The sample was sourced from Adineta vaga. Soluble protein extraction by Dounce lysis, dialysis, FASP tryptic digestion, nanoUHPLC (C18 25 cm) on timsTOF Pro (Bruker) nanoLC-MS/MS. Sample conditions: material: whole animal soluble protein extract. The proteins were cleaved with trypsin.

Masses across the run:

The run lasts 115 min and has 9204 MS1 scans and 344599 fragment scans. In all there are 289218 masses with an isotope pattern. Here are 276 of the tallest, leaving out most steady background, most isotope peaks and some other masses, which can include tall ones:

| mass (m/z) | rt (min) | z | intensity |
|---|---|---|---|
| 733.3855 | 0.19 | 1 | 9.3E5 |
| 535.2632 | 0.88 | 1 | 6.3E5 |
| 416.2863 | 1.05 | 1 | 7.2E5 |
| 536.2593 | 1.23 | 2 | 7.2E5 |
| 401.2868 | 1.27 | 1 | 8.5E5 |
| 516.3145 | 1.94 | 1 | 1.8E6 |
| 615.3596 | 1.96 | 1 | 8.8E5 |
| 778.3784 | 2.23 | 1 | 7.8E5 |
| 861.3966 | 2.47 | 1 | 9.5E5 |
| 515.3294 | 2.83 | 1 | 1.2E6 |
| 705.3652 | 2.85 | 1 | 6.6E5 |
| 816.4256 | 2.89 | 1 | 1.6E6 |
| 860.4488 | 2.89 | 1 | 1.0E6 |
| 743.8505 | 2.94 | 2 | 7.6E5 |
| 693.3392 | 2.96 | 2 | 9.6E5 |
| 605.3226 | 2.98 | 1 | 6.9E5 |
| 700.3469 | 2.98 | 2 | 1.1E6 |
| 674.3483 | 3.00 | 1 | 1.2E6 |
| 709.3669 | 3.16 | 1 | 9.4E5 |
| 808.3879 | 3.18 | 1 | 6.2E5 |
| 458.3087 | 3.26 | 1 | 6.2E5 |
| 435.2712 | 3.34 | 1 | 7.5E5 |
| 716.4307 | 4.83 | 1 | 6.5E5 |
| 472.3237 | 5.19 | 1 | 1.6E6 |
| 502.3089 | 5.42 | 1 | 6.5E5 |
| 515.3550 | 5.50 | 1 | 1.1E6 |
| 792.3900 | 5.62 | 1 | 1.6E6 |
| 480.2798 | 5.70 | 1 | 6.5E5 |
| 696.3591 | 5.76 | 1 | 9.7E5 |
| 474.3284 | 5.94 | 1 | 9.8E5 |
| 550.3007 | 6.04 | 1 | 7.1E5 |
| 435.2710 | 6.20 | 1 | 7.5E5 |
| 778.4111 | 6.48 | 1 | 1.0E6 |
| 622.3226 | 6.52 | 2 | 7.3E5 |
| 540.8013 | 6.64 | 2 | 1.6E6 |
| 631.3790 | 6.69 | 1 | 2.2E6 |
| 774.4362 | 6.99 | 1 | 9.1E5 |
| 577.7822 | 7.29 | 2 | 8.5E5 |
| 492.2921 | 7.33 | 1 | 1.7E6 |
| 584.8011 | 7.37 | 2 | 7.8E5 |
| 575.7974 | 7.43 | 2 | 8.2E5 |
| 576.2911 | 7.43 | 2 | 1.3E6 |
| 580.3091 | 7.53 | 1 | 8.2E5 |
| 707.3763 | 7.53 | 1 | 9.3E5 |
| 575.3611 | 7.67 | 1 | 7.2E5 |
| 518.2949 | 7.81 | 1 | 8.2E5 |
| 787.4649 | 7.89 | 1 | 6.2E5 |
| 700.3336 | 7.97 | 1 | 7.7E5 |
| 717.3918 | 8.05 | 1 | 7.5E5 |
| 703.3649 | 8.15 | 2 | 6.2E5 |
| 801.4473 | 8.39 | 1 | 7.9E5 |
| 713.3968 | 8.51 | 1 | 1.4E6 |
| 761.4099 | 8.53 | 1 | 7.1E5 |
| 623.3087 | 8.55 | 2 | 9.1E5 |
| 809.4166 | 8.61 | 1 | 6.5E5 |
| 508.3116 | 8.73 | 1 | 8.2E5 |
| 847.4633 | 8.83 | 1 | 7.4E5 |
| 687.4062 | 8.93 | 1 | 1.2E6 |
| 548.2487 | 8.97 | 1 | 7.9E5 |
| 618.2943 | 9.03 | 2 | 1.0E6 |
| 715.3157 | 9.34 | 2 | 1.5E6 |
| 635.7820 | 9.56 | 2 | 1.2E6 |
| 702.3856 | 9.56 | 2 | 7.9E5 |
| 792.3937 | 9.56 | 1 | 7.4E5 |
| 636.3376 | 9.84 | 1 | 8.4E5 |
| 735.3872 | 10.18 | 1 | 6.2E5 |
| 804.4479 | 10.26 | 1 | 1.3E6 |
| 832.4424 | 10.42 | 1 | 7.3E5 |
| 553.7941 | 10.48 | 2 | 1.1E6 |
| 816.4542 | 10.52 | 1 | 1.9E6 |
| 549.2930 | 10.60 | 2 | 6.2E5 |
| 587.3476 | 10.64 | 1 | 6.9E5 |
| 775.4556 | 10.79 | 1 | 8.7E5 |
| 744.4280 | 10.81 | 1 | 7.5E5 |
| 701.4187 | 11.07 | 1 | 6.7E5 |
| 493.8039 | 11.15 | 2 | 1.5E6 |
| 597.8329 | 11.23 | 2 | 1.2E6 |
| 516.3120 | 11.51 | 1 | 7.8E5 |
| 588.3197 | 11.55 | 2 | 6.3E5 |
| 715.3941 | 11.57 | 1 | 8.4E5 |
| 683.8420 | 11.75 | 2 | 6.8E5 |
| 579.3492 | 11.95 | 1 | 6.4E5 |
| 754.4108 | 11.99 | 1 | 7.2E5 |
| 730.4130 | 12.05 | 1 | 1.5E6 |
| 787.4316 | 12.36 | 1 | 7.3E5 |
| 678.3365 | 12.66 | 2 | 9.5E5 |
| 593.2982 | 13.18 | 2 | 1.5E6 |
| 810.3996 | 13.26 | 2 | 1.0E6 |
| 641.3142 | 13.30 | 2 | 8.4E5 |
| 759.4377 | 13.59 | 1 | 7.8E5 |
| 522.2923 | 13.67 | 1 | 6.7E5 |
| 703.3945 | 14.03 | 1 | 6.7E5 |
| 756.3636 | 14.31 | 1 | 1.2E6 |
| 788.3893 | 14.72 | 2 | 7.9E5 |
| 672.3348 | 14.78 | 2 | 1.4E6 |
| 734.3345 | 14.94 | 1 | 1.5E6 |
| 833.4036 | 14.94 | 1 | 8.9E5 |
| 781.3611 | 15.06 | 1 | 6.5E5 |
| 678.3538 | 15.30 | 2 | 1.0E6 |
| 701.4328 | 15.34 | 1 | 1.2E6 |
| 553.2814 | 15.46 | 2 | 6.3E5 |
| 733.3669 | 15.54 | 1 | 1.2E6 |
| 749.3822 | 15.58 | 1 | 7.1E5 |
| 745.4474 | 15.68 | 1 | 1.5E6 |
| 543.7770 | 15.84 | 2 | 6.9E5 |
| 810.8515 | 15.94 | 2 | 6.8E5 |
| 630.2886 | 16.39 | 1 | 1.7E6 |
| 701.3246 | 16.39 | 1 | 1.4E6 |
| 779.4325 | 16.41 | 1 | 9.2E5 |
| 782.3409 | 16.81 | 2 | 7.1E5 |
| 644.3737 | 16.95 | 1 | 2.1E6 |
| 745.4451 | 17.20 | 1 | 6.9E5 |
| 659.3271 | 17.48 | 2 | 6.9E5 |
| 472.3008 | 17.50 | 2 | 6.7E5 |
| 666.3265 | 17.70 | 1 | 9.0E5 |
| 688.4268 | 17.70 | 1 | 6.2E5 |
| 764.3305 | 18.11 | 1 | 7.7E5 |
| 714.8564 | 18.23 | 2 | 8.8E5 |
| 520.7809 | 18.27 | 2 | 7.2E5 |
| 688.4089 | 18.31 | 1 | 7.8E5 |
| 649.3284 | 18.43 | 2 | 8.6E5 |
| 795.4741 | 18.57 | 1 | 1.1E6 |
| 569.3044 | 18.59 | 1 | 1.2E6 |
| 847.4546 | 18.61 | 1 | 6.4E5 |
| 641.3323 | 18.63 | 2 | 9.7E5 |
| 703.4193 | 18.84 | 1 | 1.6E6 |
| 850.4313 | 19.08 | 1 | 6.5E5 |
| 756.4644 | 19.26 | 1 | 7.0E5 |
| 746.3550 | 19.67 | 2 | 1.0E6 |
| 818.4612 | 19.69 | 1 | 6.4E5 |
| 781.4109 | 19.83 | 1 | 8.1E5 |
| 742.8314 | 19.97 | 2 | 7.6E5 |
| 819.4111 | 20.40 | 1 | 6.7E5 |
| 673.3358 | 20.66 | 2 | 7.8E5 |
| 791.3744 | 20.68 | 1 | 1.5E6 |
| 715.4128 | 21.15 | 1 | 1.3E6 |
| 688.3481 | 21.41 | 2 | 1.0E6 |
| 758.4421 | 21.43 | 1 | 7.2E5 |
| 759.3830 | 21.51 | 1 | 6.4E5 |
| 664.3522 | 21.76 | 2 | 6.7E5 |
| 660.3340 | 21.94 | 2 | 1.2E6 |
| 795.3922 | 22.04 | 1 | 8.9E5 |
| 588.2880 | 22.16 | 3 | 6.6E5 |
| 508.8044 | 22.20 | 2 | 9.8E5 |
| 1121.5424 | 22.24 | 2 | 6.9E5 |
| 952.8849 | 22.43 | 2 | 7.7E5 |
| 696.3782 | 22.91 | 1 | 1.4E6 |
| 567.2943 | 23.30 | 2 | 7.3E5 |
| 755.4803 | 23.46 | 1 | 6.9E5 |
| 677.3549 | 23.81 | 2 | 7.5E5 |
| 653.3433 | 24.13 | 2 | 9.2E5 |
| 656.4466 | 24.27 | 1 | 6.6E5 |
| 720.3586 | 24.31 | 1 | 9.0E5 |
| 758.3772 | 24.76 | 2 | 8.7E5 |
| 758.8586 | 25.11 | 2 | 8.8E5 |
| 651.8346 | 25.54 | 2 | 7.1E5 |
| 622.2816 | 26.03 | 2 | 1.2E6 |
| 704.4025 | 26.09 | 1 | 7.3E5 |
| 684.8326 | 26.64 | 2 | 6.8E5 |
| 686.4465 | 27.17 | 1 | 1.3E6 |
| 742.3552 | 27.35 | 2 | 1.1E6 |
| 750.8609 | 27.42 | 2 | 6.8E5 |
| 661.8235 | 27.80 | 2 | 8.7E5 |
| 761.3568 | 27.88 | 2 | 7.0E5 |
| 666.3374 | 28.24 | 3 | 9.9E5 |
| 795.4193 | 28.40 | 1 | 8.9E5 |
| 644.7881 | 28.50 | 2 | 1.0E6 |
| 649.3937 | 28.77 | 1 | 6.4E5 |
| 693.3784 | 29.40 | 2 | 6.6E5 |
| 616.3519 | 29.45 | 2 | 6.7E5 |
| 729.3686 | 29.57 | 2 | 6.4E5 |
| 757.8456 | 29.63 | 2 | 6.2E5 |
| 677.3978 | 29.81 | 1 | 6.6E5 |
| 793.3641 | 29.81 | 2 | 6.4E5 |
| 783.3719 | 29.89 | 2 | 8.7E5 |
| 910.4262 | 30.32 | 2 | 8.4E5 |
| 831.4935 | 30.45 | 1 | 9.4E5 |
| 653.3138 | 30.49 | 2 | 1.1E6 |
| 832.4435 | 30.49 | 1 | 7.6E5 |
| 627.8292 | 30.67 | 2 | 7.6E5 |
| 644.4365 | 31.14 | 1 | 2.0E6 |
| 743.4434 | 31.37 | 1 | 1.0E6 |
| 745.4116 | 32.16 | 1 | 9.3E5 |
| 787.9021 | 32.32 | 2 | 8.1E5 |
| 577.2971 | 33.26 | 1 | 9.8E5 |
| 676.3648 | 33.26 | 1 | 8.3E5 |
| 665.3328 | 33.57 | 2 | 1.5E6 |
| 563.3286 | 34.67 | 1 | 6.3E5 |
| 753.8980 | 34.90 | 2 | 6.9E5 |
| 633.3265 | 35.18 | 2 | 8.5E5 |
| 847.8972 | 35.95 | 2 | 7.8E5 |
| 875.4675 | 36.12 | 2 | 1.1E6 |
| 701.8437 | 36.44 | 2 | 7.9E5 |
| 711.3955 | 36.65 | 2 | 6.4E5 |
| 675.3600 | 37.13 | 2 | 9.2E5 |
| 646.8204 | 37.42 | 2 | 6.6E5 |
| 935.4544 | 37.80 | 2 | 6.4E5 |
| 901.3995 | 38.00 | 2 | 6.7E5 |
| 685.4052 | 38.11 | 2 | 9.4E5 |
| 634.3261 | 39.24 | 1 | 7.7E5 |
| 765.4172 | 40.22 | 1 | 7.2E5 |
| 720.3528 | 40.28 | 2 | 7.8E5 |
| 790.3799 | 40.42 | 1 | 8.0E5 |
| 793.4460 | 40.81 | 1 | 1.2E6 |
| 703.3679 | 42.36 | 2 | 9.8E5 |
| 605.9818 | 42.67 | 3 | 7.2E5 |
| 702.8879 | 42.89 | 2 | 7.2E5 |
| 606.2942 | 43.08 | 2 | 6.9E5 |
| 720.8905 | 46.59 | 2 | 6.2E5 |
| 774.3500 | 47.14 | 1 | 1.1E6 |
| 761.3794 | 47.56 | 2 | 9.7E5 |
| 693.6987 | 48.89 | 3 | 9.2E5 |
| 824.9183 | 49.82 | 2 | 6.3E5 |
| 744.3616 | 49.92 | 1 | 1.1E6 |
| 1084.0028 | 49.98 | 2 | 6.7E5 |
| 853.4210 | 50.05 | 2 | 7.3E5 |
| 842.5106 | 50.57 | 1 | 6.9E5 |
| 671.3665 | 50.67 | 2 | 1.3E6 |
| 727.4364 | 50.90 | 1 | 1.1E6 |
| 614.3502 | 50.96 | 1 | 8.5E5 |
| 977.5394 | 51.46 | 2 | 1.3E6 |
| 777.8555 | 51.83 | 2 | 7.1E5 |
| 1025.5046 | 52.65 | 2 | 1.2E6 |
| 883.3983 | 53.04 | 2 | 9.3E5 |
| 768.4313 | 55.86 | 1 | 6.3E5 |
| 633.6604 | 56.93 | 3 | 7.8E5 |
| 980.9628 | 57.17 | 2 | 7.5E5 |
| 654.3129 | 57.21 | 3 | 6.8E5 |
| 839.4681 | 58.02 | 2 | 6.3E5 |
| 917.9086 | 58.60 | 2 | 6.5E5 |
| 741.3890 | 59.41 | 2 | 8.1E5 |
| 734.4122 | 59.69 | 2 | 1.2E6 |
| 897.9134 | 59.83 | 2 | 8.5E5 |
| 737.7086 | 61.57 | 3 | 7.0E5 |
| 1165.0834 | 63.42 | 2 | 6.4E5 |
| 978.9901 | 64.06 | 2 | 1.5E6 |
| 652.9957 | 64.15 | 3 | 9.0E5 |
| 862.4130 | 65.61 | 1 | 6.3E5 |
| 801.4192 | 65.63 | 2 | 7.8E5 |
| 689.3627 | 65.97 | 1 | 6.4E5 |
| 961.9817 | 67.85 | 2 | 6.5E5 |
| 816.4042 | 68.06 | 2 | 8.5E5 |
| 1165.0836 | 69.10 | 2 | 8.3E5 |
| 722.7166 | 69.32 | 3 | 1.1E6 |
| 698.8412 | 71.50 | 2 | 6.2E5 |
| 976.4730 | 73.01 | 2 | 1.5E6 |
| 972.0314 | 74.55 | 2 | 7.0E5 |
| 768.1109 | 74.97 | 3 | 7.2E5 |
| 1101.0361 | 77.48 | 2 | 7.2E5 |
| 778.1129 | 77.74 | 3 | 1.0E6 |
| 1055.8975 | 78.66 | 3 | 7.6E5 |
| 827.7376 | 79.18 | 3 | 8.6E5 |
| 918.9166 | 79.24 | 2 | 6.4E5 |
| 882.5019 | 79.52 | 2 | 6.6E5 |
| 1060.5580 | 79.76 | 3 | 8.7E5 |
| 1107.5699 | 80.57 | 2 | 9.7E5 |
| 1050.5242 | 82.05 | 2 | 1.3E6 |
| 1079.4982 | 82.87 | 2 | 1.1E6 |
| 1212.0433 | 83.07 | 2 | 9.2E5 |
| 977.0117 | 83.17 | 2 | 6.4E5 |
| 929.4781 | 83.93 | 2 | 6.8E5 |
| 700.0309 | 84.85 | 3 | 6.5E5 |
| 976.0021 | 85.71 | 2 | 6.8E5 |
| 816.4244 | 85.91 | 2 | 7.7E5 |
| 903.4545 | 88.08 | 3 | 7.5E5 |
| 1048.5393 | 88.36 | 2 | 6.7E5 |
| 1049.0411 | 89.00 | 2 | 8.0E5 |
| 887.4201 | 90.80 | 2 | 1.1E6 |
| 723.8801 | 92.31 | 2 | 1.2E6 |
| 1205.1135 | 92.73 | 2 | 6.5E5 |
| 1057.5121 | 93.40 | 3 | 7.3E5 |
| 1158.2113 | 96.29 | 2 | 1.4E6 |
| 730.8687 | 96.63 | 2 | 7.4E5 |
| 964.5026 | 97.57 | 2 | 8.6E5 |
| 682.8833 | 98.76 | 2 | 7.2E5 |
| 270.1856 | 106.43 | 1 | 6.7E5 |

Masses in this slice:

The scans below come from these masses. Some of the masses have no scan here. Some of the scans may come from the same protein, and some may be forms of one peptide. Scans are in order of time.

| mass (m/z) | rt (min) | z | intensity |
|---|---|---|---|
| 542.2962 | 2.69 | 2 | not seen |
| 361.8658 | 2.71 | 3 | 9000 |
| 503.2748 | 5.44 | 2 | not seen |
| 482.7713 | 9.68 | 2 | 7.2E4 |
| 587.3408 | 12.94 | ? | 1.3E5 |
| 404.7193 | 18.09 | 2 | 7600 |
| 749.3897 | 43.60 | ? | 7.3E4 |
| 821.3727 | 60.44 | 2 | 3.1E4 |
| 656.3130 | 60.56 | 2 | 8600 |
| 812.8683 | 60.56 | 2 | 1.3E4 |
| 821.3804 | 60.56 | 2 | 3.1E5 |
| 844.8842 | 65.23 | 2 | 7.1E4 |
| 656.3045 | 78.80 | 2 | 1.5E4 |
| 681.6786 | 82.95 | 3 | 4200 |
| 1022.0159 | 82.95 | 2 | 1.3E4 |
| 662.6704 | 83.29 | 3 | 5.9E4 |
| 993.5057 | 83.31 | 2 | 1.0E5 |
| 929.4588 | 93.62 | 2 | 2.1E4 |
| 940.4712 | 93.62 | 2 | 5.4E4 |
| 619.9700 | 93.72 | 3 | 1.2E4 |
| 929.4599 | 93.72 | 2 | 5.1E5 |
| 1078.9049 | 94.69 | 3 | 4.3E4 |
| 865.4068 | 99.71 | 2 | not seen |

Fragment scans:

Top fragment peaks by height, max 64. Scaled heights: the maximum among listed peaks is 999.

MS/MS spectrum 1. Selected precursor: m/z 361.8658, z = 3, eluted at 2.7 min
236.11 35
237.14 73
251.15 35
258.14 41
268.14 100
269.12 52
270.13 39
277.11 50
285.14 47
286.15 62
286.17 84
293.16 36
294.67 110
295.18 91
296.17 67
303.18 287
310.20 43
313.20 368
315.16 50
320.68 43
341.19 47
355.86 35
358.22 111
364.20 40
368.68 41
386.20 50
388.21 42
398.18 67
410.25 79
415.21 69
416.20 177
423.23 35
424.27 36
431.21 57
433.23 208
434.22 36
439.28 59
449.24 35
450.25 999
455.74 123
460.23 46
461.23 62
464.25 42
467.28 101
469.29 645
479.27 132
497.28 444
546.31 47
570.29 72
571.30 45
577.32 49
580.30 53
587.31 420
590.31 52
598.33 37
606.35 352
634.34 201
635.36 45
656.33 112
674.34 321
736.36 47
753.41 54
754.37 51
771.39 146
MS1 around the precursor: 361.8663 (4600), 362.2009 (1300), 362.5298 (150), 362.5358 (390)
Rank 1: GVRPSHFQR
Reliability: 99%
Annotation:
* 450.25 = y3
* 469.29 = a5
* 497.28 = b5
* 587.31 = y4
* 313.20 = b3
* 606.35 = a6
* 674.34 = y5
* 303.18 = y2
* 634.34 = b6
* 771.39 = y6
* 479.27 = b5-18
* 656.33 = y5-18
* 410.25 = b4
* 296.17 = b3-17
* 286.15 = y2-17
* 754.37 = y6-17
* 386.20 = y6^2
* 341.19 = internal RPS
* 464.25 = y7^2
* 355.86 = parent-18^3

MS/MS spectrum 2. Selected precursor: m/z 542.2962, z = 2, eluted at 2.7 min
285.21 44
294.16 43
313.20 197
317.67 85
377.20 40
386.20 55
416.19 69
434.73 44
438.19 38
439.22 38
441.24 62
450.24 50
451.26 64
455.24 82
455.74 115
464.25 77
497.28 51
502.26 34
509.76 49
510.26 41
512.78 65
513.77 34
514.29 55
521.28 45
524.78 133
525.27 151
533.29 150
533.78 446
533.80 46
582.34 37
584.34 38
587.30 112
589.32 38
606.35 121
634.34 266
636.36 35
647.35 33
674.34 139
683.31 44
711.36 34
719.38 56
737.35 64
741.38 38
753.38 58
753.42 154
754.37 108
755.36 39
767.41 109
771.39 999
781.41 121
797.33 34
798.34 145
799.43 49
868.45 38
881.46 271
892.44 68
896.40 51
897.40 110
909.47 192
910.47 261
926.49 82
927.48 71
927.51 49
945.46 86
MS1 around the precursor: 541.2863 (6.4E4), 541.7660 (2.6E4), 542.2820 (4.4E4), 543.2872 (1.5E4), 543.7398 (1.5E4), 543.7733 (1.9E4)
The same neutral mass as scan 1, at another charge and at about the same time. Recurring here: scan 1's b5, b6, y3, y4, y5, y6, y6^2 and y7^2.
Rank 1: GVRPSHFQR
Reliability: 99%
Annotation:
* 771.39 = y6
* 533.78 = parent-17^2
* 634.34 = b6
* 910.47 = y7-17
* 313.20 = b3
* 909.47 = b8
* 753.42 = a7
* 533.29 = parent-18^2
* 674.34 = y5
* 606.35 = a6
* 781.41 = b7
* 455.74 = y7-17^2
* 587.30 = y4
* 754.37 = y6-17
* 317.67 = b6^2
* 455.24 = b8^2
* 464.25 = y7^2
* 927.48 = y7
* 892.44 = b8-17
* 753.38 = y6-18
* 386.20 = y6^2
* 497.28 = b5
* 450.24 = y3
* 285.21 = a3
* 294.16 = y4^2
* 377.20 = y6-18^2

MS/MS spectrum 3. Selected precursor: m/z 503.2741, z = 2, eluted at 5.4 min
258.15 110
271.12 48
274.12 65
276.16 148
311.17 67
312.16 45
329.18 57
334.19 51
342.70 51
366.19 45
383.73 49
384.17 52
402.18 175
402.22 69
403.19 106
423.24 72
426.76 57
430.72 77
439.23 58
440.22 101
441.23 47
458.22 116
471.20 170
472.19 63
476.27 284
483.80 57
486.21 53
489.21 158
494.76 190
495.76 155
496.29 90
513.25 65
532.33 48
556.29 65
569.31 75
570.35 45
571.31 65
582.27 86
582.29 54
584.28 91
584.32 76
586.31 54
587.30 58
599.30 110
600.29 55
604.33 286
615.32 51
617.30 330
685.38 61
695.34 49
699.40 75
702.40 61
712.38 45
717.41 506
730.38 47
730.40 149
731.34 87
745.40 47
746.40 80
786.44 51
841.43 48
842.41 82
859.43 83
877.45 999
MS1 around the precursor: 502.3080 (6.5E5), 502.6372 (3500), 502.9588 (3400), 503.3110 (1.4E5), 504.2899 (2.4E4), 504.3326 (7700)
Rank 1: KC(cam)LQSLEK
Reliability: 99%
Annotation:
* 877.45 = y7
* 717.41 = y6
* 617.30 = b5
* 604.33 = y5
* 476.27 = y4
* 494.76 = parent-17^2
* 402.18 = internal C(cam)LQ
* 489.21 = internal C(cam)LQS
* 730.40 = b6
* 276.16 = y2
* 458.22 = internal QSLE
* 258.15 = y2-18
* 599.30 = b5-18
* 859.43 = b7
* 842.41 = b7-17
* 430.72 = y7-17^2
* 699.40 = y6-18
* 402.22 = b3
* 311.17 = internal LQS-18
* 513.25 = b4-17
* 274.12 = internal C(cam)L
* 702.40 = a6
* 587.30 = y5-17
* 439.23 = y7^2
* 329.18 = internal LQS
* 600.29 = b5-17
* 586.31 = y5-18
* 841.43 = b7-18
* 271.12 = b2-18
* 712.38 = b6-18

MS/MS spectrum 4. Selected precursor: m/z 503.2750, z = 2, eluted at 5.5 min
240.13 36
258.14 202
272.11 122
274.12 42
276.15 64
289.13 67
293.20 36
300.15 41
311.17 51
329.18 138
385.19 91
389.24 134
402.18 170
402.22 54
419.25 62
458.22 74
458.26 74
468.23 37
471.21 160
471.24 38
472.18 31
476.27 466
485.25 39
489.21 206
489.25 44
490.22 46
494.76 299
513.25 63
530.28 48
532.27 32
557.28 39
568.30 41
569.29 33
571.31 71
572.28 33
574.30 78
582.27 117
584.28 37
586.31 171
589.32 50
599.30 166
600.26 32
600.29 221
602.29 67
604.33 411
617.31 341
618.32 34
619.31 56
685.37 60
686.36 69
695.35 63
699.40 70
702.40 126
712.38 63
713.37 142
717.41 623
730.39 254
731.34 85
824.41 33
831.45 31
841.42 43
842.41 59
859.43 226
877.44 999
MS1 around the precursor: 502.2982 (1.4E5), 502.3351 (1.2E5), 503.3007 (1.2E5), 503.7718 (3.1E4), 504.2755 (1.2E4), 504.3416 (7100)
Same precursor as scan 3 and at about the same time. Recurring here: that scan's b5, b6, b7, y2, y4, y5, y6 and y7.
Rank 1: KC(cam)LQSLEK
Reliability: 99%
Annotation:
* 877.44 = y7
* 717.41 = y6
* 476.27 = y4
* 604.33 = y5
* 617.31 = b5
* 494.76 = parent-17^2
* 730.39 = b6
* 859.43 = b7
* 600.29 = b5-17
* 489.21 = internal C(cam)LQS
* 258.14 = y2-18
* 586.31 = y5-18
* 402.18 = internal C(cam)LQ
* 599.30 = b5-18
* 713.37 = b6-17
* 329.18 = internal LQS
* 389.24 = y3
* 702.40 = a6
* 272.11 = b2-17
* 385.19 = b3-17
* 458.22 = internal QSLE
* 458.26 = y4-18
* 699.40 = y6-18
* 289.13 = b2
* 276.15 = y2
* 712.38 = b6-18
* 513.25 = b4-17
* 842.41 = b7-17
* 402.22 = b3
* 311.17 = internal LQS-18
* 530.28 = b4
* 841.42 = b7-18
* 274.12 = internal C(cam)L
* 300.15 = b5-18^2

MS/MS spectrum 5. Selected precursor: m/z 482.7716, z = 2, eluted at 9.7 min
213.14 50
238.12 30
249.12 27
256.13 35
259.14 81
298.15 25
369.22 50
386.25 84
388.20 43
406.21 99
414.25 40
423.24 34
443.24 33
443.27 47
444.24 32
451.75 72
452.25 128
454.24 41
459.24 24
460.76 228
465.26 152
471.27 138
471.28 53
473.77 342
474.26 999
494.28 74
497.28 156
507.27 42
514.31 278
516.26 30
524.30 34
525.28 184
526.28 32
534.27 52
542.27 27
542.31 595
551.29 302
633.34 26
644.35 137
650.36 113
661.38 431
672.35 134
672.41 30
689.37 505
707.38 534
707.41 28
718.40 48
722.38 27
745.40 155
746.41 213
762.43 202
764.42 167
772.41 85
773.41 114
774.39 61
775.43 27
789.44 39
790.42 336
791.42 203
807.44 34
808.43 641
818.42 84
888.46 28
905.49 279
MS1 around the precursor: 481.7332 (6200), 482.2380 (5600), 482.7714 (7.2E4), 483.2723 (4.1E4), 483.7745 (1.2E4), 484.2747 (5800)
Rank 1: RTGVGAFTR
Reliability: 99%
Annotation:
* 474.26 = parent-17^2
* 808.43 = y8
* 542.31 = b6
* 707.38 = y7
* 689.37 = b7
* 661.38 = a7
* 473.77 = parent-18^2
* 790.42 = b8
* 551.29 = y5
* 514.31 = a6
* 791.42 = y8-17
* 762.43 = a8
* 525.28 = b6-17
* 471.27 = b5
* 672.35 = b7-17
* 773.41 = b8-17
* 650.36 = y6
* 406.21 = y3-17
* 772.41 = b8-18
* 386.25 = a4
* 259.14 = y2-17
* 494.28 = y4
* 534.27 = y5-17
* 454.24 = b5-17
* 414.25 = b4
* 423.24 = y3
* 524.30 = b6-18
* 249.12 = internal FT
* 633.34 = y6-17
* 298.15 = b3-17

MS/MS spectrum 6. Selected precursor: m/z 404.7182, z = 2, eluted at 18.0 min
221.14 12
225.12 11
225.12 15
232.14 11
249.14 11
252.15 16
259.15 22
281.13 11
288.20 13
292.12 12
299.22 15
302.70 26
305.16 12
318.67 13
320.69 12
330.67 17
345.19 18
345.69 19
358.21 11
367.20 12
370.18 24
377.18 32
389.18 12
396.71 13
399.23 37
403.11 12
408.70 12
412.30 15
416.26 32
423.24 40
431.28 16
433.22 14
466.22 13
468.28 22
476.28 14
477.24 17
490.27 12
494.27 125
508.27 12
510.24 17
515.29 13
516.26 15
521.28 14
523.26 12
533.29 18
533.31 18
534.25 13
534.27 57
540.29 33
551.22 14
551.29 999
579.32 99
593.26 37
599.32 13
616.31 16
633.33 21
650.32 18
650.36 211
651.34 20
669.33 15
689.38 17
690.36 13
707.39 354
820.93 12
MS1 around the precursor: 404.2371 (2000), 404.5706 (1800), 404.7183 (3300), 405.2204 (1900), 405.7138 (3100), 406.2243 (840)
Against scan 5, this peptide measures about 156.11 Da lighter. Recurring here: scan 5's y3, y4, y5, y6 and y7.
Rank 1: TGVGAFTR
Reliability: 95%
Annotation:
* 551.29 = y5
* 707.39 = y7
* 650.36 = y6
* 494.27 = y4
* 534.27 = y5-17
* 423.24 = y3
* 377.18 = internal GAFT
* 633.33 = y6-17
* 533.29 = y5-18
* 345.19 = y7-18^2
* 689.38 = y7-18
* 477.24 = y4-17
* 616.31 = b7-18
* 690.36 = y7-17

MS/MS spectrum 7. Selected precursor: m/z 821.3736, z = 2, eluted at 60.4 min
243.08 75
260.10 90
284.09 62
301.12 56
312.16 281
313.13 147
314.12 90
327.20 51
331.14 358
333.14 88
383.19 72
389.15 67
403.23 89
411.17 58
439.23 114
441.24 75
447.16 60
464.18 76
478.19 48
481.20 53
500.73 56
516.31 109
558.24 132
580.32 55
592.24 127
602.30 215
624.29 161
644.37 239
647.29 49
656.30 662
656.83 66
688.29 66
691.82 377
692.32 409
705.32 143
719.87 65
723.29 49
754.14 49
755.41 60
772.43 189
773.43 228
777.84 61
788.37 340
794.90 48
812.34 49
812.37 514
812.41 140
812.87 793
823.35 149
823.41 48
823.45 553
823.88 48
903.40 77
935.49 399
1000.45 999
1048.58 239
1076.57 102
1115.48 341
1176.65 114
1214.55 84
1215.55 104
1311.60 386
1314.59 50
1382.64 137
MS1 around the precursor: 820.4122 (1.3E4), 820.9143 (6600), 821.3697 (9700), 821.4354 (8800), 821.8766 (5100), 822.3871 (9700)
Rank 1: QMAPVDPDWYYTR
Reliability: 99%
Annotation:
* 1000.45 = y7
* 812.87 = parent-17^2
* 656.30 = y10^2
* 812.37 = parent-18^2
* 692.32 = y11^2 iso1
* 1311.60 = y10
* 691.82 = y11^2
* 331.14 = b3
* 1115.48 = y8
* 788.37 = y5
* 312.16 = internal PVD
* 602.30 = y4
* 624.29 = b6-18
* 313.13 = b3-18
* 1382.64 = y11
* 558.24 = y8^2
* 439.23 = y3
* 1215.55 = y9 iso1
* 260.10 = b2
* 314.12 = b3-17
* 1214.55 = y9
* 903.40 = y6
* 243.08 = b2-17
* 383.19 = internal APVD
* 411.17 = b4-17
* 500.73 = y7^2
* 647.29 = y10-18^2

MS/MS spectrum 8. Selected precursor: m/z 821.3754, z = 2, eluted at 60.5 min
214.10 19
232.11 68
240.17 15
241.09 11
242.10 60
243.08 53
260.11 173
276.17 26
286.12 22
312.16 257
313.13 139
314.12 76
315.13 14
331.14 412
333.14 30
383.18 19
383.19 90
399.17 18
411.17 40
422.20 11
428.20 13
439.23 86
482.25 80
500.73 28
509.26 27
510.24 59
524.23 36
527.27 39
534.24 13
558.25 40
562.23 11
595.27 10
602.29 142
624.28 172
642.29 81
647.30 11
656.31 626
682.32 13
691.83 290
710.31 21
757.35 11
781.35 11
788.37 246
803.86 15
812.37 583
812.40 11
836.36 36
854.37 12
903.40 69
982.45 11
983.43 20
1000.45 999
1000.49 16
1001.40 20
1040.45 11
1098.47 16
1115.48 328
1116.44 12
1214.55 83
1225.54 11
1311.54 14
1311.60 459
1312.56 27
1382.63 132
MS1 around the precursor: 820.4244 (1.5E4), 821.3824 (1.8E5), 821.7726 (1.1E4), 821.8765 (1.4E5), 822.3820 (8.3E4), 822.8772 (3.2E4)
Same precursor as scan 7 and at about the same time. Shared peaks include scan 7's y7^2, y8, y8^2, y9, y10, y10^2, y11 and y11^2.
Rank 1: QMAPVDPDWYYTR
Reliability: 99%
Annotation:
* 1000.45 = y7
* 656.31 = y10^2
* 812.37 = parent-18^2
* 1311.60 = y10
* 331.14 = b3
* 1115.48 = y8
* 691.83 = y11^2
* 312.16 = internal PVD
* 788.37 = y5
* 260.11 = b2
* 624.28 = b6-18
* 602.29 = y4
* 313.13 = b3-18
* 1382.63 = y11
* 383.19 = internal APVD
* 439.23 = y3
* 1214.55 = y9
* 642.29 = b6
* 314.12 = b3-17
* 903.40 = y6
* 232.11 = a2
* 242.10 = b2-18
* 510.24 = b5-17
* 243.08 = b2-17
* 411.17 = b4-17
* 558.25 = y8^2
* 527.27 = b5
* 836.36 = b8-18
* 524.23 = internal PVDPD
* 500.73 = y7^2
* 509.26 = b5-18
* 276.17 = y2
* 710.31 = internal PVDPDW
* 983.43 = y7-17
* 399.17 = internal PDW
* 428.20 = b4
* 854.37 = b8
* 562.23 = internal PDWY
* 982.45 = y7-18
* 422.20 = y3-17
* 1040.45 = b9
* 757.35 = y12^2
* 647.30 = y10-18^2

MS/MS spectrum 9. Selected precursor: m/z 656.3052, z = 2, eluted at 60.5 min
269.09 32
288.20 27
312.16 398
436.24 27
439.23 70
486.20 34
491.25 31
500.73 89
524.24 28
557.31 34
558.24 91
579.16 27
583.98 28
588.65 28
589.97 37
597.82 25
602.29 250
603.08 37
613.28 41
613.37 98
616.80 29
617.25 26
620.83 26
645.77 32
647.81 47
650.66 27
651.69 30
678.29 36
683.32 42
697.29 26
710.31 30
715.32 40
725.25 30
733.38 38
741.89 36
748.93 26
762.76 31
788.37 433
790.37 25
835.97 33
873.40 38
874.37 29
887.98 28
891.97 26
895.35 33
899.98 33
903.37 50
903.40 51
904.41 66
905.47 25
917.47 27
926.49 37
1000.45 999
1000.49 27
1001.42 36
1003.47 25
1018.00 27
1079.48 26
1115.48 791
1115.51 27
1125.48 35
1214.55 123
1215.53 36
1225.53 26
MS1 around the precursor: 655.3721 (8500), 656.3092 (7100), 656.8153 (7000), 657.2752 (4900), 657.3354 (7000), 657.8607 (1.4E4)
Against scan 7, this peptide measures about 330.14 Da lighter. The peaks in common include that scan's y4, y5, y6, y7, y7^2, y8, y8^2 and y9.
Rank 1: PVDPDWYYTR
Reliability: 99%
Annotation:
* 1000.45 = y7
* 1115.48 = y8
* 788.37 = y5
* 312.16 = b3
* 602.29 = y4
* 1214.55 = y9
* 558.24 = y8^2
* 500.73 = y7^2
* 439.23 = y3
* 903.40 = y6
* 710.31 = b6
* 524.24 = b5

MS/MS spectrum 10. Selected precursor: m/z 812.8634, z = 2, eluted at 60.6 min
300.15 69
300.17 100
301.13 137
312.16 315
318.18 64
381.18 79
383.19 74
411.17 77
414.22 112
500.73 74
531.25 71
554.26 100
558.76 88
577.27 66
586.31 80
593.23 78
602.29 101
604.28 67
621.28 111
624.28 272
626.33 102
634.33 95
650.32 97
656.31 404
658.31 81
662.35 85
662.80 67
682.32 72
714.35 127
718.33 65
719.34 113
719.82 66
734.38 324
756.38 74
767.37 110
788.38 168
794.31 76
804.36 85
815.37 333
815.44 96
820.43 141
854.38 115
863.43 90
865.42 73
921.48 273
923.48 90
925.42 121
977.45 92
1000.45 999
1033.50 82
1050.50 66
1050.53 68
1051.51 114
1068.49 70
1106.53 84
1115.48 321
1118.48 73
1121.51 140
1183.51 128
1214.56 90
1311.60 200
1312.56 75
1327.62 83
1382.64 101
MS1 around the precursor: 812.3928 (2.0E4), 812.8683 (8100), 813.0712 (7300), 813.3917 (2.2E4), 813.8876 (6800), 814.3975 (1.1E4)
Compared with scan 7, the neutral mass is about 17.02 Da lighter. Shared peaks include scan 7's y5, y7, y7^2, y8, y9, y10, y10^2 and y11.
Rank 1: (pyro)-QMAPVDPDWYYTR
Reliability: 99%
Annotation:
* 1000.45 = y7
* 656.31 = y10^2
* 1115.48 = y8
* 312.16 = internal PVD
* 1311.60 = y10
* 788.38 = y5
* 1382.64 = y11
* 602.29 = y4
* 1214.56 = y9
* 411.17 = b4
* 383.19 = internal APVD
* 500.73 = y7^2

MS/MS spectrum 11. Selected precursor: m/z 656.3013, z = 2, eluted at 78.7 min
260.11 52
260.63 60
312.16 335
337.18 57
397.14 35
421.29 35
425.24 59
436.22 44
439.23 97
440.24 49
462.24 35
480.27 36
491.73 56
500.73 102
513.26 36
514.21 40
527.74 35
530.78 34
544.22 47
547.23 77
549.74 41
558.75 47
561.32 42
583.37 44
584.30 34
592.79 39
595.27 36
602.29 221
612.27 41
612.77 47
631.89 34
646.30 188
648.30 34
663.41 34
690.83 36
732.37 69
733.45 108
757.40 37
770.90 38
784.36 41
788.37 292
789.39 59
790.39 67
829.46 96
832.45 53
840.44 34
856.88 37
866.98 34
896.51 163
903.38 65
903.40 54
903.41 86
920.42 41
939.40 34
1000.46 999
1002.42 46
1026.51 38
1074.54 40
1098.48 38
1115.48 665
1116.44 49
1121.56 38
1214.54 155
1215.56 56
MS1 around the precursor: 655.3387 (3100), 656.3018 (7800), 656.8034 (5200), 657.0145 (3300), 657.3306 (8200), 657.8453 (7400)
Same precursor as scan 9, but 18 min later. Recurring here: that scan's y3, y4, y5, y6, y7, y7^2, y8 and y9.
Rank 1: PVDPDWYYTR
Reliability: 99%
Annotation:
* 1000.46 = y7
* 1115.48 = y8
* 312.16 = b3
* 788.37 = y5
* 602.29 = y4
* 1214.54 = y9
* 500.73 = y7^2
* 439.23 = y3
* 491.73 = y7-18^2
* 903.40 = y6
* 549.74 = y8-17^2

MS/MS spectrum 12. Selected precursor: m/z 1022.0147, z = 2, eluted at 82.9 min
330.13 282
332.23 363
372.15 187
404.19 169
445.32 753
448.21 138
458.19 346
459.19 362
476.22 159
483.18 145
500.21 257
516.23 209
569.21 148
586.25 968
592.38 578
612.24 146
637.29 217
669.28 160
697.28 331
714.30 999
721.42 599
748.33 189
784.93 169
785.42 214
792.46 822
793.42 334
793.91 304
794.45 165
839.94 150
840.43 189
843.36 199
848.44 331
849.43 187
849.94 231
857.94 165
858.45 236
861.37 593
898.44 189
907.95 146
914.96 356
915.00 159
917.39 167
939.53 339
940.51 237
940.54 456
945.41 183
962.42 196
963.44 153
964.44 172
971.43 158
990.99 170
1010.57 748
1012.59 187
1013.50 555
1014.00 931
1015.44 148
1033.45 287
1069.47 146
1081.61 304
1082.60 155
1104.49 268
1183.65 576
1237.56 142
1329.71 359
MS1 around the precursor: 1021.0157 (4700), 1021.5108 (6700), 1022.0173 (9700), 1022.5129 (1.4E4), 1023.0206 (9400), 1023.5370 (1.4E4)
Rank 1: DVDQQQFTAAFAEFLK(cam)K
Reliability: 70%
Other candidates: DVDQQQFTAAFAEFLKK(cam) 5%; something unlisted 25%
Annotation for the first candidate:
* 714.30 = b6
* 586.25 = b5
* 1014.00 = parent-17^2 iso1
* 792.46 = y6
* 445.32 = y3
* 1010.57 = y8
* 721.42 = y5
* 861.37 = b7
* 592.38 = y4
* 1013.50 = parent-17^2
* 332.23 = y2
* 1329.71 = y11
* 914.96 = y15^2
* 458.19 = b4
* 939.53 = y7
* 793.42 = y13^2
* 697.28 = b6-17
* 848.44 = y14-18^2
* 1081.61 = y9
* 1033.45 = b9
* 330.13 = b3
* 1104.49 = b10
* 500.21 = internal DQQQ
* 843.36 = b7-18
* 962.42 = b8
* 372.15 = internal DQQ
* 404.19 = internal QQF
* 569.21 = b5-17
* 1015.44 = b9-18

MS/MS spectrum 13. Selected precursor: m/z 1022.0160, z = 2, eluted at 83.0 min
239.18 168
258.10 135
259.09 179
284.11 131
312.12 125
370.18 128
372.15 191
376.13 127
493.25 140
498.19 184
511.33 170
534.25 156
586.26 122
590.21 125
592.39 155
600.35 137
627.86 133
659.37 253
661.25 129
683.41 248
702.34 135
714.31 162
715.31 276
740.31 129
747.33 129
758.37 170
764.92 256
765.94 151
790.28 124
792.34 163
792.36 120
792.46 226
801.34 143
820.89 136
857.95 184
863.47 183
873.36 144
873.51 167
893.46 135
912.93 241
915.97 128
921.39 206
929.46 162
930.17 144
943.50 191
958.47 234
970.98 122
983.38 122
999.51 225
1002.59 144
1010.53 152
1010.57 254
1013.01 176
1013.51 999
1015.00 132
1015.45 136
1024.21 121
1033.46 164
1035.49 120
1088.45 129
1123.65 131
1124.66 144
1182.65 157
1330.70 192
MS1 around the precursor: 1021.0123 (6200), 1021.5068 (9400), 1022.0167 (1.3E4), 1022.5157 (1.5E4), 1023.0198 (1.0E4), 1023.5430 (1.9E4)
Rank 1: DVDQQQFTAAFAEFLK(cam)K
Reliability: 35%
Other candidates: something unlisted 65%
Annotation:
* 1013.51 = parent-17^2
* 1010.57 = y8
* 792.46 = y6
* 372.15 = internal DQQ
* 1013.01 = parent-18^2
* 1033.46 = b9
* 714.31 = b6
* 1182.65 = y10
* 592.39 = y4
* 1015.45 = b9-18
* 312.12 = b3-18
* 586.26 = b5

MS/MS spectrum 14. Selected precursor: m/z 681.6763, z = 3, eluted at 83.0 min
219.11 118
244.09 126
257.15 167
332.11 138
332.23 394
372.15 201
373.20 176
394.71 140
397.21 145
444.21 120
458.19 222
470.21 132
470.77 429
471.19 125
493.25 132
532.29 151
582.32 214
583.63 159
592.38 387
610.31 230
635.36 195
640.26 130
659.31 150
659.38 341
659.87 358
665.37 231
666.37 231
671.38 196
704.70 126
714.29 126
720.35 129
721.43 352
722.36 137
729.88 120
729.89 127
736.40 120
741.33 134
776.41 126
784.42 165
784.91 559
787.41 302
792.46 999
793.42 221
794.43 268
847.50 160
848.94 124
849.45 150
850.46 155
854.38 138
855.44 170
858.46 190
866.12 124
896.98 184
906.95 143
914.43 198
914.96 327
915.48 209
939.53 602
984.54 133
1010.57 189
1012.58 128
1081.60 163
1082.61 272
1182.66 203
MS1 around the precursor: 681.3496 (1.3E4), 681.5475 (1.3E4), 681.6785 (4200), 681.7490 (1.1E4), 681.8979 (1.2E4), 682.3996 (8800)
Rank 1: DVDQQQFTAAFAEFLK(cam)K
Reliability: 70%
Other candidates: DVDQQQFTAAFAEFLKK(cam) 5%; something unlisted 25%
Annotation for the first candidate:
* 792.46 = y6
* 939.53 = y7
* 784.91 = y13-17^2
* 332.23 = y2
* 592.38 = y4
* 721.43 = y5
* 914.96 = y15^2
* 665.37 = y11^2
* 610.31 = y15^3
* 458.19 = b4
* 793.42 = y13^2
* 1182.66 = y10
* 372.15 = internal DQQ
* 1010.57 = y8
* 784.42 = y13-18^2
* 1081.60 = y9
* 849.45 = y14-17^2 iso1
* 848.94 = y14-17^2

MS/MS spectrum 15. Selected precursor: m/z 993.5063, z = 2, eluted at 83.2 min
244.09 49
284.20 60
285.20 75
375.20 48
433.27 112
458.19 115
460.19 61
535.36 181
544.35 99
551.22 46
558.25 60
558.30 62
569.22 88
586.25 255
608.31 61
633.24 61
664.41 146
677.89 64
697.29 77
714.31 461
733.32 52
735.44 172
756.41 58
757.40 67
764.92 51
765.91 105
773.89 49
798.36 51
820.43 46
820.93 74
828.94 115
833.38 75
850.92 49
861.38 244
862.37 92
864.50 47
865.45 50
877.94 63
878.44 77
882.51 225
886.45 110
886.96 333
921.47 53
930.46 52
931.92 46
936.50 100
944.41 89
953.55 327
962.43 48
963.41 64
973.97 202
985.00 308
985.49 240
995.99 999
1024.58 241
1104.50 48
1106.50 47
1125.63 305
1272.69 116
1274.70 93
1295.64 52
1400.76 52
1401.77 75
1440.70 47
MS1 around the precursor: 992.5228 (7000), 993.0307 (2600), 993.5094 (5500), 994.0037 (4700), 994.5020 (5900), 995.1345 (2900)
Rank 1: DVDQQQFTAAFAEFLKK
Reliability: 99%
Annotation:
* 714.31 = b6
* 953.55 = y8
* 985.00 = parent-17^2
* 1125.63 = y10
* 586.25 = b5
* 861.38 = b7
* 1024.58 = y9
* 882.51 = y7
* 535.36 = y4
* 735.44 = y6
* 664.41 = y5
* 1272.69 = y11
* 458.19 = b4
* 828.94 = y14^2
* 886.45 = y15^2
* 944.41 = b8-18
* 569.22 = b5-17
* 878.44 = y15-17^2 iso1
* 697.29 = b6-17
* 833.38 = a7
* 1401.77 = y12 iso1
* 820.93 = y14-17^2 iso1
* 877.94 = y15-17^2
* 756.41 = y13-17^2
* 1400.76 = y12
* 764.92 = y13^2
* 962.43 = b8
* 1104.50 = b10
* 864.50 = y7-18
* 820.43 = y14-17^2

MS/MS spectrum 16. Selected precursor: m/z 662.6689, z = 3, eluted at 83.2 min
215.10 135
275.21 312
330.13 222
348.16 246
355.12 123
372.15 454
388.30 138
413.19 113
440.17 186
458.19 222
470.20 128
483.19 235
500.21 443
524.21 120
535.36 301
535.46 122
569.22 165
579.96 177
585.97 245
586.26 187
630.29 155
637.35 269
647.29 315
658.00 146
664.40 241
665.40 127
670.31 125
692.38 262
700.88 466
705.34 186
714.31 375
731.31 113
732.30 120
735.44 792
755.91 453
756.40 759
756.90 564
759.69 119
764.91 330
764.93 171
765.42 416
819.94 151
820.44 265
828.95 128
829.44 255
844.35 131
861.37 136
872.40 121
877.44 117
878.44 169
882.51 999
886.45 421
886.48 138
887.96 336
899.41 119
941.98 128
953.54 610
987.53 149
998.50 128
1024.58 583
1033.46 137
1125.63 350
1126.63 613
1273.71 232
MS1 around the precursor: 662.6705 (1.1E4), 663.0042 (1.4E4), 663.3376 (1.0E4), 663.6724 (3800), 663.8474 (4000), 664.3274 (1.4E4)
The same neutral mass as scan 15, in a different charge state and at about the same time. Recurring here: scan 15's y6, y7, y8, y9, y10, y13^2, y14^2 and y15^2.
Rank 1: DVDQQQFTAAFAEFLKK
Reliability: 99%
Annotation:
* 882.51 = y7
* 735.44 = y6
* 756.40 = y13-17^2
* 953.54 = y8
* 1024.58 = y9
* 700.88 = y12^2
* 372.15 = internal DQQ
* 755.91 = y13-18^2
* 500.21 = internal DQQQ
* 886.45 = y15^2
* 765.42 = y13^2 iso1
* 714.31 = b6
* 1125.63 = y10
* 764.91 = y13^2
* 275.21 = y2
* 535.36 = y4
* 820.44 = y14-17^2
* 692.38 = y12-17^2
* 829.44 = y14^2 iso1
* 348.16 = internal FAE
* 664.40 = y5
* 330.13 = b3
* 458.19 = b4
* 586.26 = b5
* 440.17 = b4-18
* 569.22 = b5-17
* 819.94 = y14-18^2
* 388.30 = y3
* 1033.46 = b9
* 861.37 = b7
* 215.10 = b2
* 844.35 = b7-17
* 828.95 = y14^2
* 877.44 = y15-18^2

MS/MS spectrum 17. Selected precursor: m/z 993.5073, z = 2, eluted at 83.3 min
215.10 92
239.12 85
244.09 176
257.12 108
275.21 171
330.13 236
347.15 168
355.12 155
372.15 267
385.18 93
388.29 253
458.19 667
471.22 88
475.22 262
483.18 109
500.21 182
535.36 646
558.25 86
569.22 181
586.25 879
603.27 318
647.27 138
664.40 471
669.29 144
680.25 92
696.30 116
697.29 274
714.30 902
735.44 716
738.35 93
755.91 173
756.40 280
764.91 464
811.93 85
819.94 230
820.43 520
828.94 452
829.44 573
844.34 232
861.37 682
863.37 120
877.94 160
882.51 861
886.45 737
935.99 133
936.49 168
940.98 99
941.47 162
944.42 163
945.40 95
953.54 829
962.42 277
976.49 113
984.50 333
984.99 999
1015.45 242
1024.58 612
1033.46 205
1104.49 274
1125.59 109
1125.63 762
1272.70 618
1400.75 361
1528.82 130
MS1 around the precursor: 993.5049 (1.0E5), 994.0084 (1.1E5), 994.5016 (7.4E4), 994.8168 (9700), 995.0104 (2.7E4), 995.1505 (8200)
Same precursor as scan 15 and at about the same time. Shared peaks include scan 15's y8, y9, y10, y11, y12, y13^2, y14^2 and y15^2.
Rank 1: DVDQQQFTAAFAEFLKK
Reliability: 99%
Annotation:
* 984.99 = parent-17^2
* 714.30 = b6
* 586.25 = b5
* 882.51 = y7
* 953.54 = y8
* 1125.63 = y10
* 886.45 = y15^2
* 735.44 = y6
* 861.37 = b7
* 458.19 = b4
* 535.36 = y4
* 1272.70 = y11
* 1024.58 = y9
* 829.44 = y14^2 iso1
* 820.43 = y14-17^2
* 664.40 = y5
* 764.91 = y13^2
* 828.94 = y14^2
* 1400.75 = y12
* 984.50 = parent-18^2
* 756.40 = y13-17^2
* 962.42 = b8
* 697.29 = b6-17
* 1104.49 = b10
* 372.15 = internal DQQ
* 388.29 = y3
* 1015.45 = b9-18
* 330.13 = b3
* 844.34 = b7-17
* 819.94 = y14-18^2
* 1033.46 = b9
* 500.21 = internal DQQQ
* 569.22 = b5-17
* 244.09 = internal DQ
* 755.91 = y13-18^2
* 275.21 = y2
* 936.49 = y16^2 iso1
* 944.42 = b8-18
* 877.94 = y15-17^2
* 935.99 = y16^2
* 1528.82 = y13
* 696.30 = b6-18
* 257.12 = internal QQ
* 945.40 = b8-17
* 385.18 = internal QQQ
* 215.10 = b2
* 471.22 = internal VDQQ
* 558.25 = a5

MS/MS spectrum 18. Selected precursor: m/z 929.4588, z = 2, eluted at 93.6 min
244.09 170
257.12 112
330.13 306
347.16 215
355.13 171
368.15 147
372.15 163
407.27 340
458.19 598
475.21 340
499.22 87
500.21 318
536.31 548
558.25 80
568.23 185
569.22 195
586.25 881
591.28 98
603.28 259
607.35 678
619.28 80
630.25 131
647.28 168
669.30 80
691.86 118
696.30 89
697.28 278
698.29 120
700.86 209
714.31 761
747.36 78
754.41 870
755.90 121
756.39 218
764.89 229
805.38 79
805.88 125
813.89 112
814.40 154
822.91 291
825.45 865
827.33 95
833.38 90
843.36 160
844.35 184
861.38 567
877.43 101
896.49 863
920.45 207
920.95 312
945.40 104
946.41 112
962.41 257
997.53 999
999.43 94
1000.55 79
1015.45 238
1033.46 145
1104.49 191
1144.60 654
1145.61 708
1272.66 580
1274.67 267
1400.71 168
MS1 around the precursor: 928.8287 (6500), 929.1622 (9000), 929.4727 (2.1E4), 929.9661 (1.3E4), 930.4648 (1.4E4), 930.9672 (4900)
Against scan 16, this peptide measures about 128.08 Da lighter. The peaks in common include that scan's b3, b4, b5, b6, b7 and b9. Shifted by that mass: scan 16's y5 to 536.31 (y4 here), y6 to 607.35 (y5 here), y7 to 754.41 (y6 here), y8 to 825.45 (y7 here), y9 to 896.49 (y8 here).
Rank 1: DVDQQQFTAAFAEFLK
Reliability: 99%
Annotation:
* 997.53 = y9
* 586.25 = b5
* 754.41 = y6
* 825.45 = y7
* 896.49 = y8
* 714.31 = b6
* 1145.61 = y10 iso1
* 607.35 = y5
* 1144.60 = y10
* 458.19 = b4
* 1272.66 = y11
* 861.38 = b7
* 536.31 = y4
* 407.27 = y3
* 500.21 = internal DQQQ
* 920.95 = parent-17^2
* 330.13 = b3
* 697.28 = b6-17
* 962.41 = b8
* 1015.45 = b9-18
* 764.89 = y13^2
* 700.86 = y12^2
* 920.45 = parent-18^2
* 569.22 = b5-17
* 1104.49 = b10
* 568.23 = b5-18
* 844.35 = b7-17
* 244.09 = internal DQ
* 1400.71 = y12
* 372.15 = internal DQQ
* 843.36 = b7-18
* 814.40 = y14-17^2 iso1
* 1033.46 = b9
* 691.86 = y12-18^2
* 257.12 = internal QQ
* 813.89 = y14-17^2
* 945.40 = b8-17
* 833.38 = a7
* 696.30 = b6-18
* 558.25 = a5

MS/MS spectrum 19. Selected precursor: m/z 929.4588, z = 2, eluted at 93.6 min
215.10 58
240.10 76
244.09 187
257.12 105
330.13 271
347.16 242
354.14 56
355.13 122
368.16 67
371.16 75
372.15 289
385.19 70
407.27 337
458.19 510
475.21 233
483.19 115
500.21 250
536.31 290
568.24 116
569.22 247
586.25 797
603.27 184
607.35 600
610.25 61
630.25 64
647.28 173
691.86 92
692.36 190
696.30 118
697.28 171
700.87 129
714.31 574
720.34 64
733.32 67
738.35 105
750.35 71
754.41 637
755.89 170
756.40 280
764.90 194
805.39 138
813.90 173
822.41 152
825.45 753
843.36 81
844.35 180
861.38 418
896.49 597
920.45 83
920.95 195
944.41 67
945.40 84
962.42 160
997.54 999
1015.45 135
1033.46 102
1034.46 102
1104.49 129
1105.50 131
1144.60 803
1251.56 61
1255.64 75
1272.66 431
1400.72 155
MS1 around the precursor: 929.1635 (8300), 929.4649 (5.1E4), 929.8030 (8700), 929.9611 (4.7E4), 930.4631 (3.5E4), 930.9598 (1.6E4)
Same precursor as scan 18 and at about the same time. Shared peaks include that scan's y7, y8, y9, y10, y11, y12, y12^2 and y13^2.
Rank 1: DVDQQQFTAAFAEFLK
Reliability: 99%
Annotation:
* 997.54 = y9
* 1144.60 = y10
* 586.25 = b5
* 825.45 = y7
* 754.41 = y6
* 607.35 = y5
* 896.49 = y8
* 714.31 = b6
* 458.19 = b4
* 1272.66 = y11
* 861.38 = b7
* 407.27 = y3
* 536.31 = y4
* 372.15 = internal DQQ
* 330.13 = b3
* 500.21 = internal DQQQ
* 569.22 = b5-17
* 920.95 = parent-17^2
* 764.90 = y13^2
* 692.36 = y12-17^2
* 244.09 = internal DQ
* 844.35 = b7-17
* 813.90 = y14-17^2
* 697.28 = b6-17
* 755.89 = y13-18^2
* 962.42 = b8
* 1400.72 = y12
* 822.41 = y14^2
* 1015.45 = b9-18
* 1105.50 = b10 iso1
* 1104.49 = b10
* 700.87 = y12^2
* 696.30 = b6-18
* 568.24 = b5-18
* 257.12 = internal QQ
* 1033.46 = b9
* 691.86 = y12-18^2
* 945.40 = b8-17
* 920.45 = parent-18^2
* 843.36 = b7-18
* 1255.64 = y11-17
* 385.19 = internal QQQ
* 944.41 = b8-18
* 1251.56 = b11
* 215.10 = b2

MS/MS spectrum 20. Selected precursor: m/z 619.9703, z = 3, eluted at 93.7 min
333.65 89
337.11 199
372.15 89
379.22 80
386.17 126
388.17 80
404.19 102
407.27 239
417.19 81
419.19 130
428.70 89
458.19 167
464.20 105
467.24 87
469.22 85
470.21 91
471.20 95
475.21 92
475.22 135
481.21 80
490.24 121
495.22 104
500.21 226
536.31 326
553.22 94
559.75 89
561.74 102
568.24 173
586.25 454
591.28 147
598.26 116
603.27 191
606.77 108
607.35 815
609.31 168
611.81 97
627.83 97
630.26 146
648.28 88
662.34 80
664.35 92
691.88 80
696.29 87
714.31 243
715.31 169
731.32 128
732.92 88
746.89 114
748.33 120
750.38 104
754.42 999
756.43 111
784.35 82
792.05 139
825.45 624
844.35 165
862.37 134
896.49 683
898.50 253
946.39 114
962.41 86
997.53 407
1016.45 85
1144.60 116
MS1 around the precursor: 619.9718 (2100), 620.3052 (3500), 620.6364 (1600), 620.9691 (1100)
The same neutral mass as scan 18, at another charge and at about the same time. Recurring here: scan 18's y3, y4, y5, y6, y7, y8, y9 and y10.
Rank 1: DVDQQQFTAAFAEFLK
Reliability: 99%
Annotation:
* 754.42 = y6
* 607.35 = y5
* 896.49 = y8
* 825.45 = y7
* 586.25 = b5
* 997.53 = y9
* 536.31 = y4
* 714.31 = b6
* 407.27 = y3
* 500.21 = internal DQQQ
* 568.24 = b5-18
* 458.19 = b4
* 844.35 = b7-17
* 419.19 = internal AFAE
* 1144.60 = y10
* 495.22 = internal FAEF
* 404.19 = internal QQF
* 627.83 = y11-18^2
* 372.15 = internal DQQ
* 696.29 = b6-18
* 962.41 = b8

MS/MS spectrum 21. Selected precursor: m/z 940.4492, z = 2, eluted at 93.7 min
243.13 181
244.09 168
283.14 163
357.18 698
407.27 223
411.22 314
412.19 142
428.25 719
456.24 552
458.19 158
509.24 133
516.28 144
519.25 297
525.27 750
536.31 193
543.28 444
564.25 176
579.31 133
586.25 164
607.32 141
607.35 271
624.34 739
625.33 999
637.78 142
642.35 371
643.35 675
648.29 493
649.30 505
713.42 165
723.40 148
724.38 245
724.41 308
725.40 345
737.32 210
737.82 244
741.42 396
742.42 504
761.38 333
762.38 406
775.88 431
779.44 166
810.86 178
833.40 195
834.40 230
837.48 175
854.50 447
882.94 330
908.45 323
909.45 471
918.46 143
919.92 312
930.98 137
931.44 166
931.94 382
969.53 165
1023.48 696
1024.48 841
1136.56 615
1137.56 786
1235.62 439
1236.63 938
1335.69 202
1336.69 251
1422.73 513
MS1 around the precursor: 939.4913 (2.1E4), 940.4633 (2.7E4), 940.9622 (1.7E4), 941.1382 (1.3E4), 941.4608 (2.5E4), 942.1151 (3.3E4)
Rank 1: no confident match

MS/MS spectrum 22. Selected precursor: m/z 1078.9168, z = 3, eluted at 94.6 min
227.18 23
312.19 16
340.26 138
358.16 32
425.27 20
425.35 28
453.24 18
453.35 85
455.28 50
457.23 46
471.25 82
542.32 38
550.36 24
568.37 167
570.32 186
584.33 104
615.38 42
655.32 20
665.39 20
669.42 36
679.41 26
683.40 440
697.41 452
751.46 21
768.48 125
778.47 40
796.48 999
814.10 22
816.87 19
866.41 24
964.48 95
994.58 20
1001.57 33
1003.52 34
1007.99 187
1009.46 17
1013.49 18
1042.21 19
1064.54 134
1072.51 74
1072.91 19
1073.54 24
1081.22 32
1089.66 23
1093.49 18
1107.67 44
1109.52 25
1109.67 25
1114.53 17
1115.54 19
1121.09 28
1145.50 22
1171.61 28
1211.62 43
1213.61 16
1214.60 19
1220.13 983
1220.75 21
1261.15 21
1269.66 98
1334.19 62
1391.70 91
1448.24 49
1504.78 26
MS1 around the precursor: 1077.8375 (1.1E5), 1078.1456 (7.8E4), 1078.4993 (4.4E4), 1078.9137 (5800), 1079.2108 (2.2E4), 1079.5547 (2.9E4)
Rank 1: ILLIDEATANVDYDTDKIIQQVIAEKFR
Reliability: 60%
Other candidates: something unlisted 40%
Annotation:
* 697.41 = b6
* 568.37 = b5
* 340.26 = b3
* 1269.66 = y22^2
* 1391.70 = y24^2
* 453.35 = b4
* 471.25 = internal LIDE
* 1334.19 = y23^2
* 455.28 = internal LLID
* 1448.24 = y25^2
* 1003.52 = y26^3
* 425.35 = a4
* 1504.78 = y26^2
* 679.41 = b6-18
* 550.36 = b5-18
* 227.18 = b2
* 1261.15 = y22-17^2
* 1072.91 = parent-18^3

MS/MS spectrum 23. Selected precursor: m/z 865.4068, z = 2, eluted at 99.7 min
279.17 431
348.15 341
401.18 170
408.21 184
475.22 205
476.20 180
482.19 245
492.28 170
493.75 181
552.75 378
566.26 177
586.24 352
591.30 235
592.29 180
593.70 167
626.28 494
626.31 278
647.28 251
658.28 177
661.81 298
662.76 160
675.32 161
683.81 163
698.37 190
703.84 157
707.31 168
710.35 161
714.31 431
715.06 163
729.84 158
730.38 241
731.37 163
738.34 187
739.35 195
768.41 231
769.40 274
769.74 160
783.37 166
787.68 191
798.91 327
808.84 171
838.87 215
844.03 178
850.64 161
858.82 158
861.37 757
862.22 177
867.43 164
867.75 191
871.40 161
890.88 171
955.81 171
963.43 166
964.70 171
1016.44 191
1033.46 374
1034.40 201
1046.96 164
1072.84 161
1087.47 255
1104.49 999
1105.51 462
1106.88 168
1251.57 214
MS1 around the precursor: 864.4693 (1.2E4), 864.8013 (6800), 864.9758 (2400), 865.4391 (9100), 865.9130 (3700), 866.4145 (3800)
Relative to scan 20, the neutral mass is about 128.09 Da lighter. Recurring here: scan 20's b5 and b6. Moved by the same mass: scan 20's y4 to 408.21 (y3 here), y6 to 626.31 (y5 here), y8 to 768.41 (y7 here).
Rank 1: DVDQQQFTAAFAEFL
Reliability: 99%
Annotation:
* 1104.49 = b10
* 861.37 = b7
* 279.17 = y2
* 714.31 = b6
* 1033.46 = b9
* 586.24 = b5
* 348.15 = internal FAE
* 626.31 = y5
* 1087.47 = b10-17
* 768.41 = y7
* 1251.57 = b11
* 1016.44 = b9-17
* 408.21 = y3

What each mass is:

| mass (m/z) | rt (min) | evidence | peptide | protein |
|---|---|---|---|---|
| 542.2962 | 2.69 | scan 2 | GVRPSHFQR | Small ribosomal subunit protein eS19 (A0A815A680) |
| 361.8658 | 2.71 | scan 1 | GVRPSHFQR | Small ribosomal subunit protein eS19 (A0A815A680) |
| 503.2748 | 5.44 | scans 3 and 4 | KC(cam)LQSLEK | Small ribosomal subunit protein eS19 (A0A815A680) |
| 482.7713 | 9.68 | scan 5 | RTGVGAFTR | Small ribosomal subunit protein eS19 (A0A815A680) |
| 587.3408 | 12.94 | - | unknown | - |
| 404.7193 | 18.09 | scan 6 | TGVGAFTR | Small ribosomal subunit protein eS19 (A0A815A680) |
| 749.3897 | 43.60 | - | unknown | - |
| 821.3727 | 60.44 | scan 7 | QMAPVDPDWYYTR | Small ribosomal subunit protein eS19 (A0A815A680) |
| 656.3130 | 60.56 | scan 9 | PVDPDWYYTR | Small ribosomal subunit protein eS19 (A0A815A680) |
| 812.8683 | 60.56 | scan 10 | (pyro)-QMAPVDPDWYYTR | Small ribosomal subunit protein eS19 (A0A815A680) |
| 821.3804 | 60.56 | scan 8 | QMAPVDPDWYYTR | Small ribosomal subunit protein eS19 (A0A815A680) |
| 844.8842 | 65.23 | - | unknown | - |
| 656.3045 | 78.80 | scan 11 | PVDPDWYYTR | Small ribosomal subunit protein eS19 (A0A815A680) |
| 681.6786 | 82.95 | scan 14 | DVDQQQFTAAFAEFLK(cam)K (uncertain) | Small ribosomal subunit protein eS19 (A0A815A680), if the peptide is right |
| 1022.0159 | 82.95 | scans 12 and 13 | DVDQQQFTAAFAEFLK(cam)K (uncertain) | Small ribosomal subunit protein eS19 (A0A815A680), if the peptide is right |
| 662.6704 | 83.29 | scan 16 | DVDQQQFTAAFAEFLKK | Small ribosomal subunit protein eS19 (A0A815A680) |
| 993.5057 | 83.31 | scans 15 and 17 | DVDQQQFTAAFAEFLKK | Small ribosomal subunit protein eS19 (A0A815A680) |
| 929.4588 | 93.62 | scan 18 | DVDQQQFTAAFAEFLK | Small ribosomal subunit protein eS19 (A0A815A680) |
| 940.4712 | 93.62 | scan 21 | unknown | - |
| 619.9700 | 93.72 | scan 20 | DVDQQQFTAAFAEFLK | Small ribosomal subunit protein eS19 (A0A815A680) |
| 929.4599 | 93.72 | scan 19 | DVDQQQFTAAFAEFLK | Small ribosomal subunit protein eS19 (A0A815A680) |
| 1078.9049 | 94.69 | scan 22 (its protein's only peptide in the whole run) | ILLIDEATANVDYDTDKIIQQVIAEKFR (uncertain) | Uncharacterized protein (A0A815PNI0), if the peptide is right (rests on one peptide) |
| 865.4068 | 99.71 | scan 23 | DVDQQQFTAAFAEFL | Small ribosomal subunit protein eS19 (A0A815A680) |

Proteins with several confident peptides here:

- Scans 1, 2, 3, 4, 5, 6, 7, 8, 9, 10, 11, 15, 16, 17, 18, 19, 20 and 23: 9 peptides of Small ribosomal subunit protein eS19 (BJG266_LOCUS12226, A0A815A680, Adineta steineri). These scans cover residues 11-27, 49-61, 73-81, 90-98 and 106-113 of its 154 residues. Scans 12, 13 and 14 may belong here too.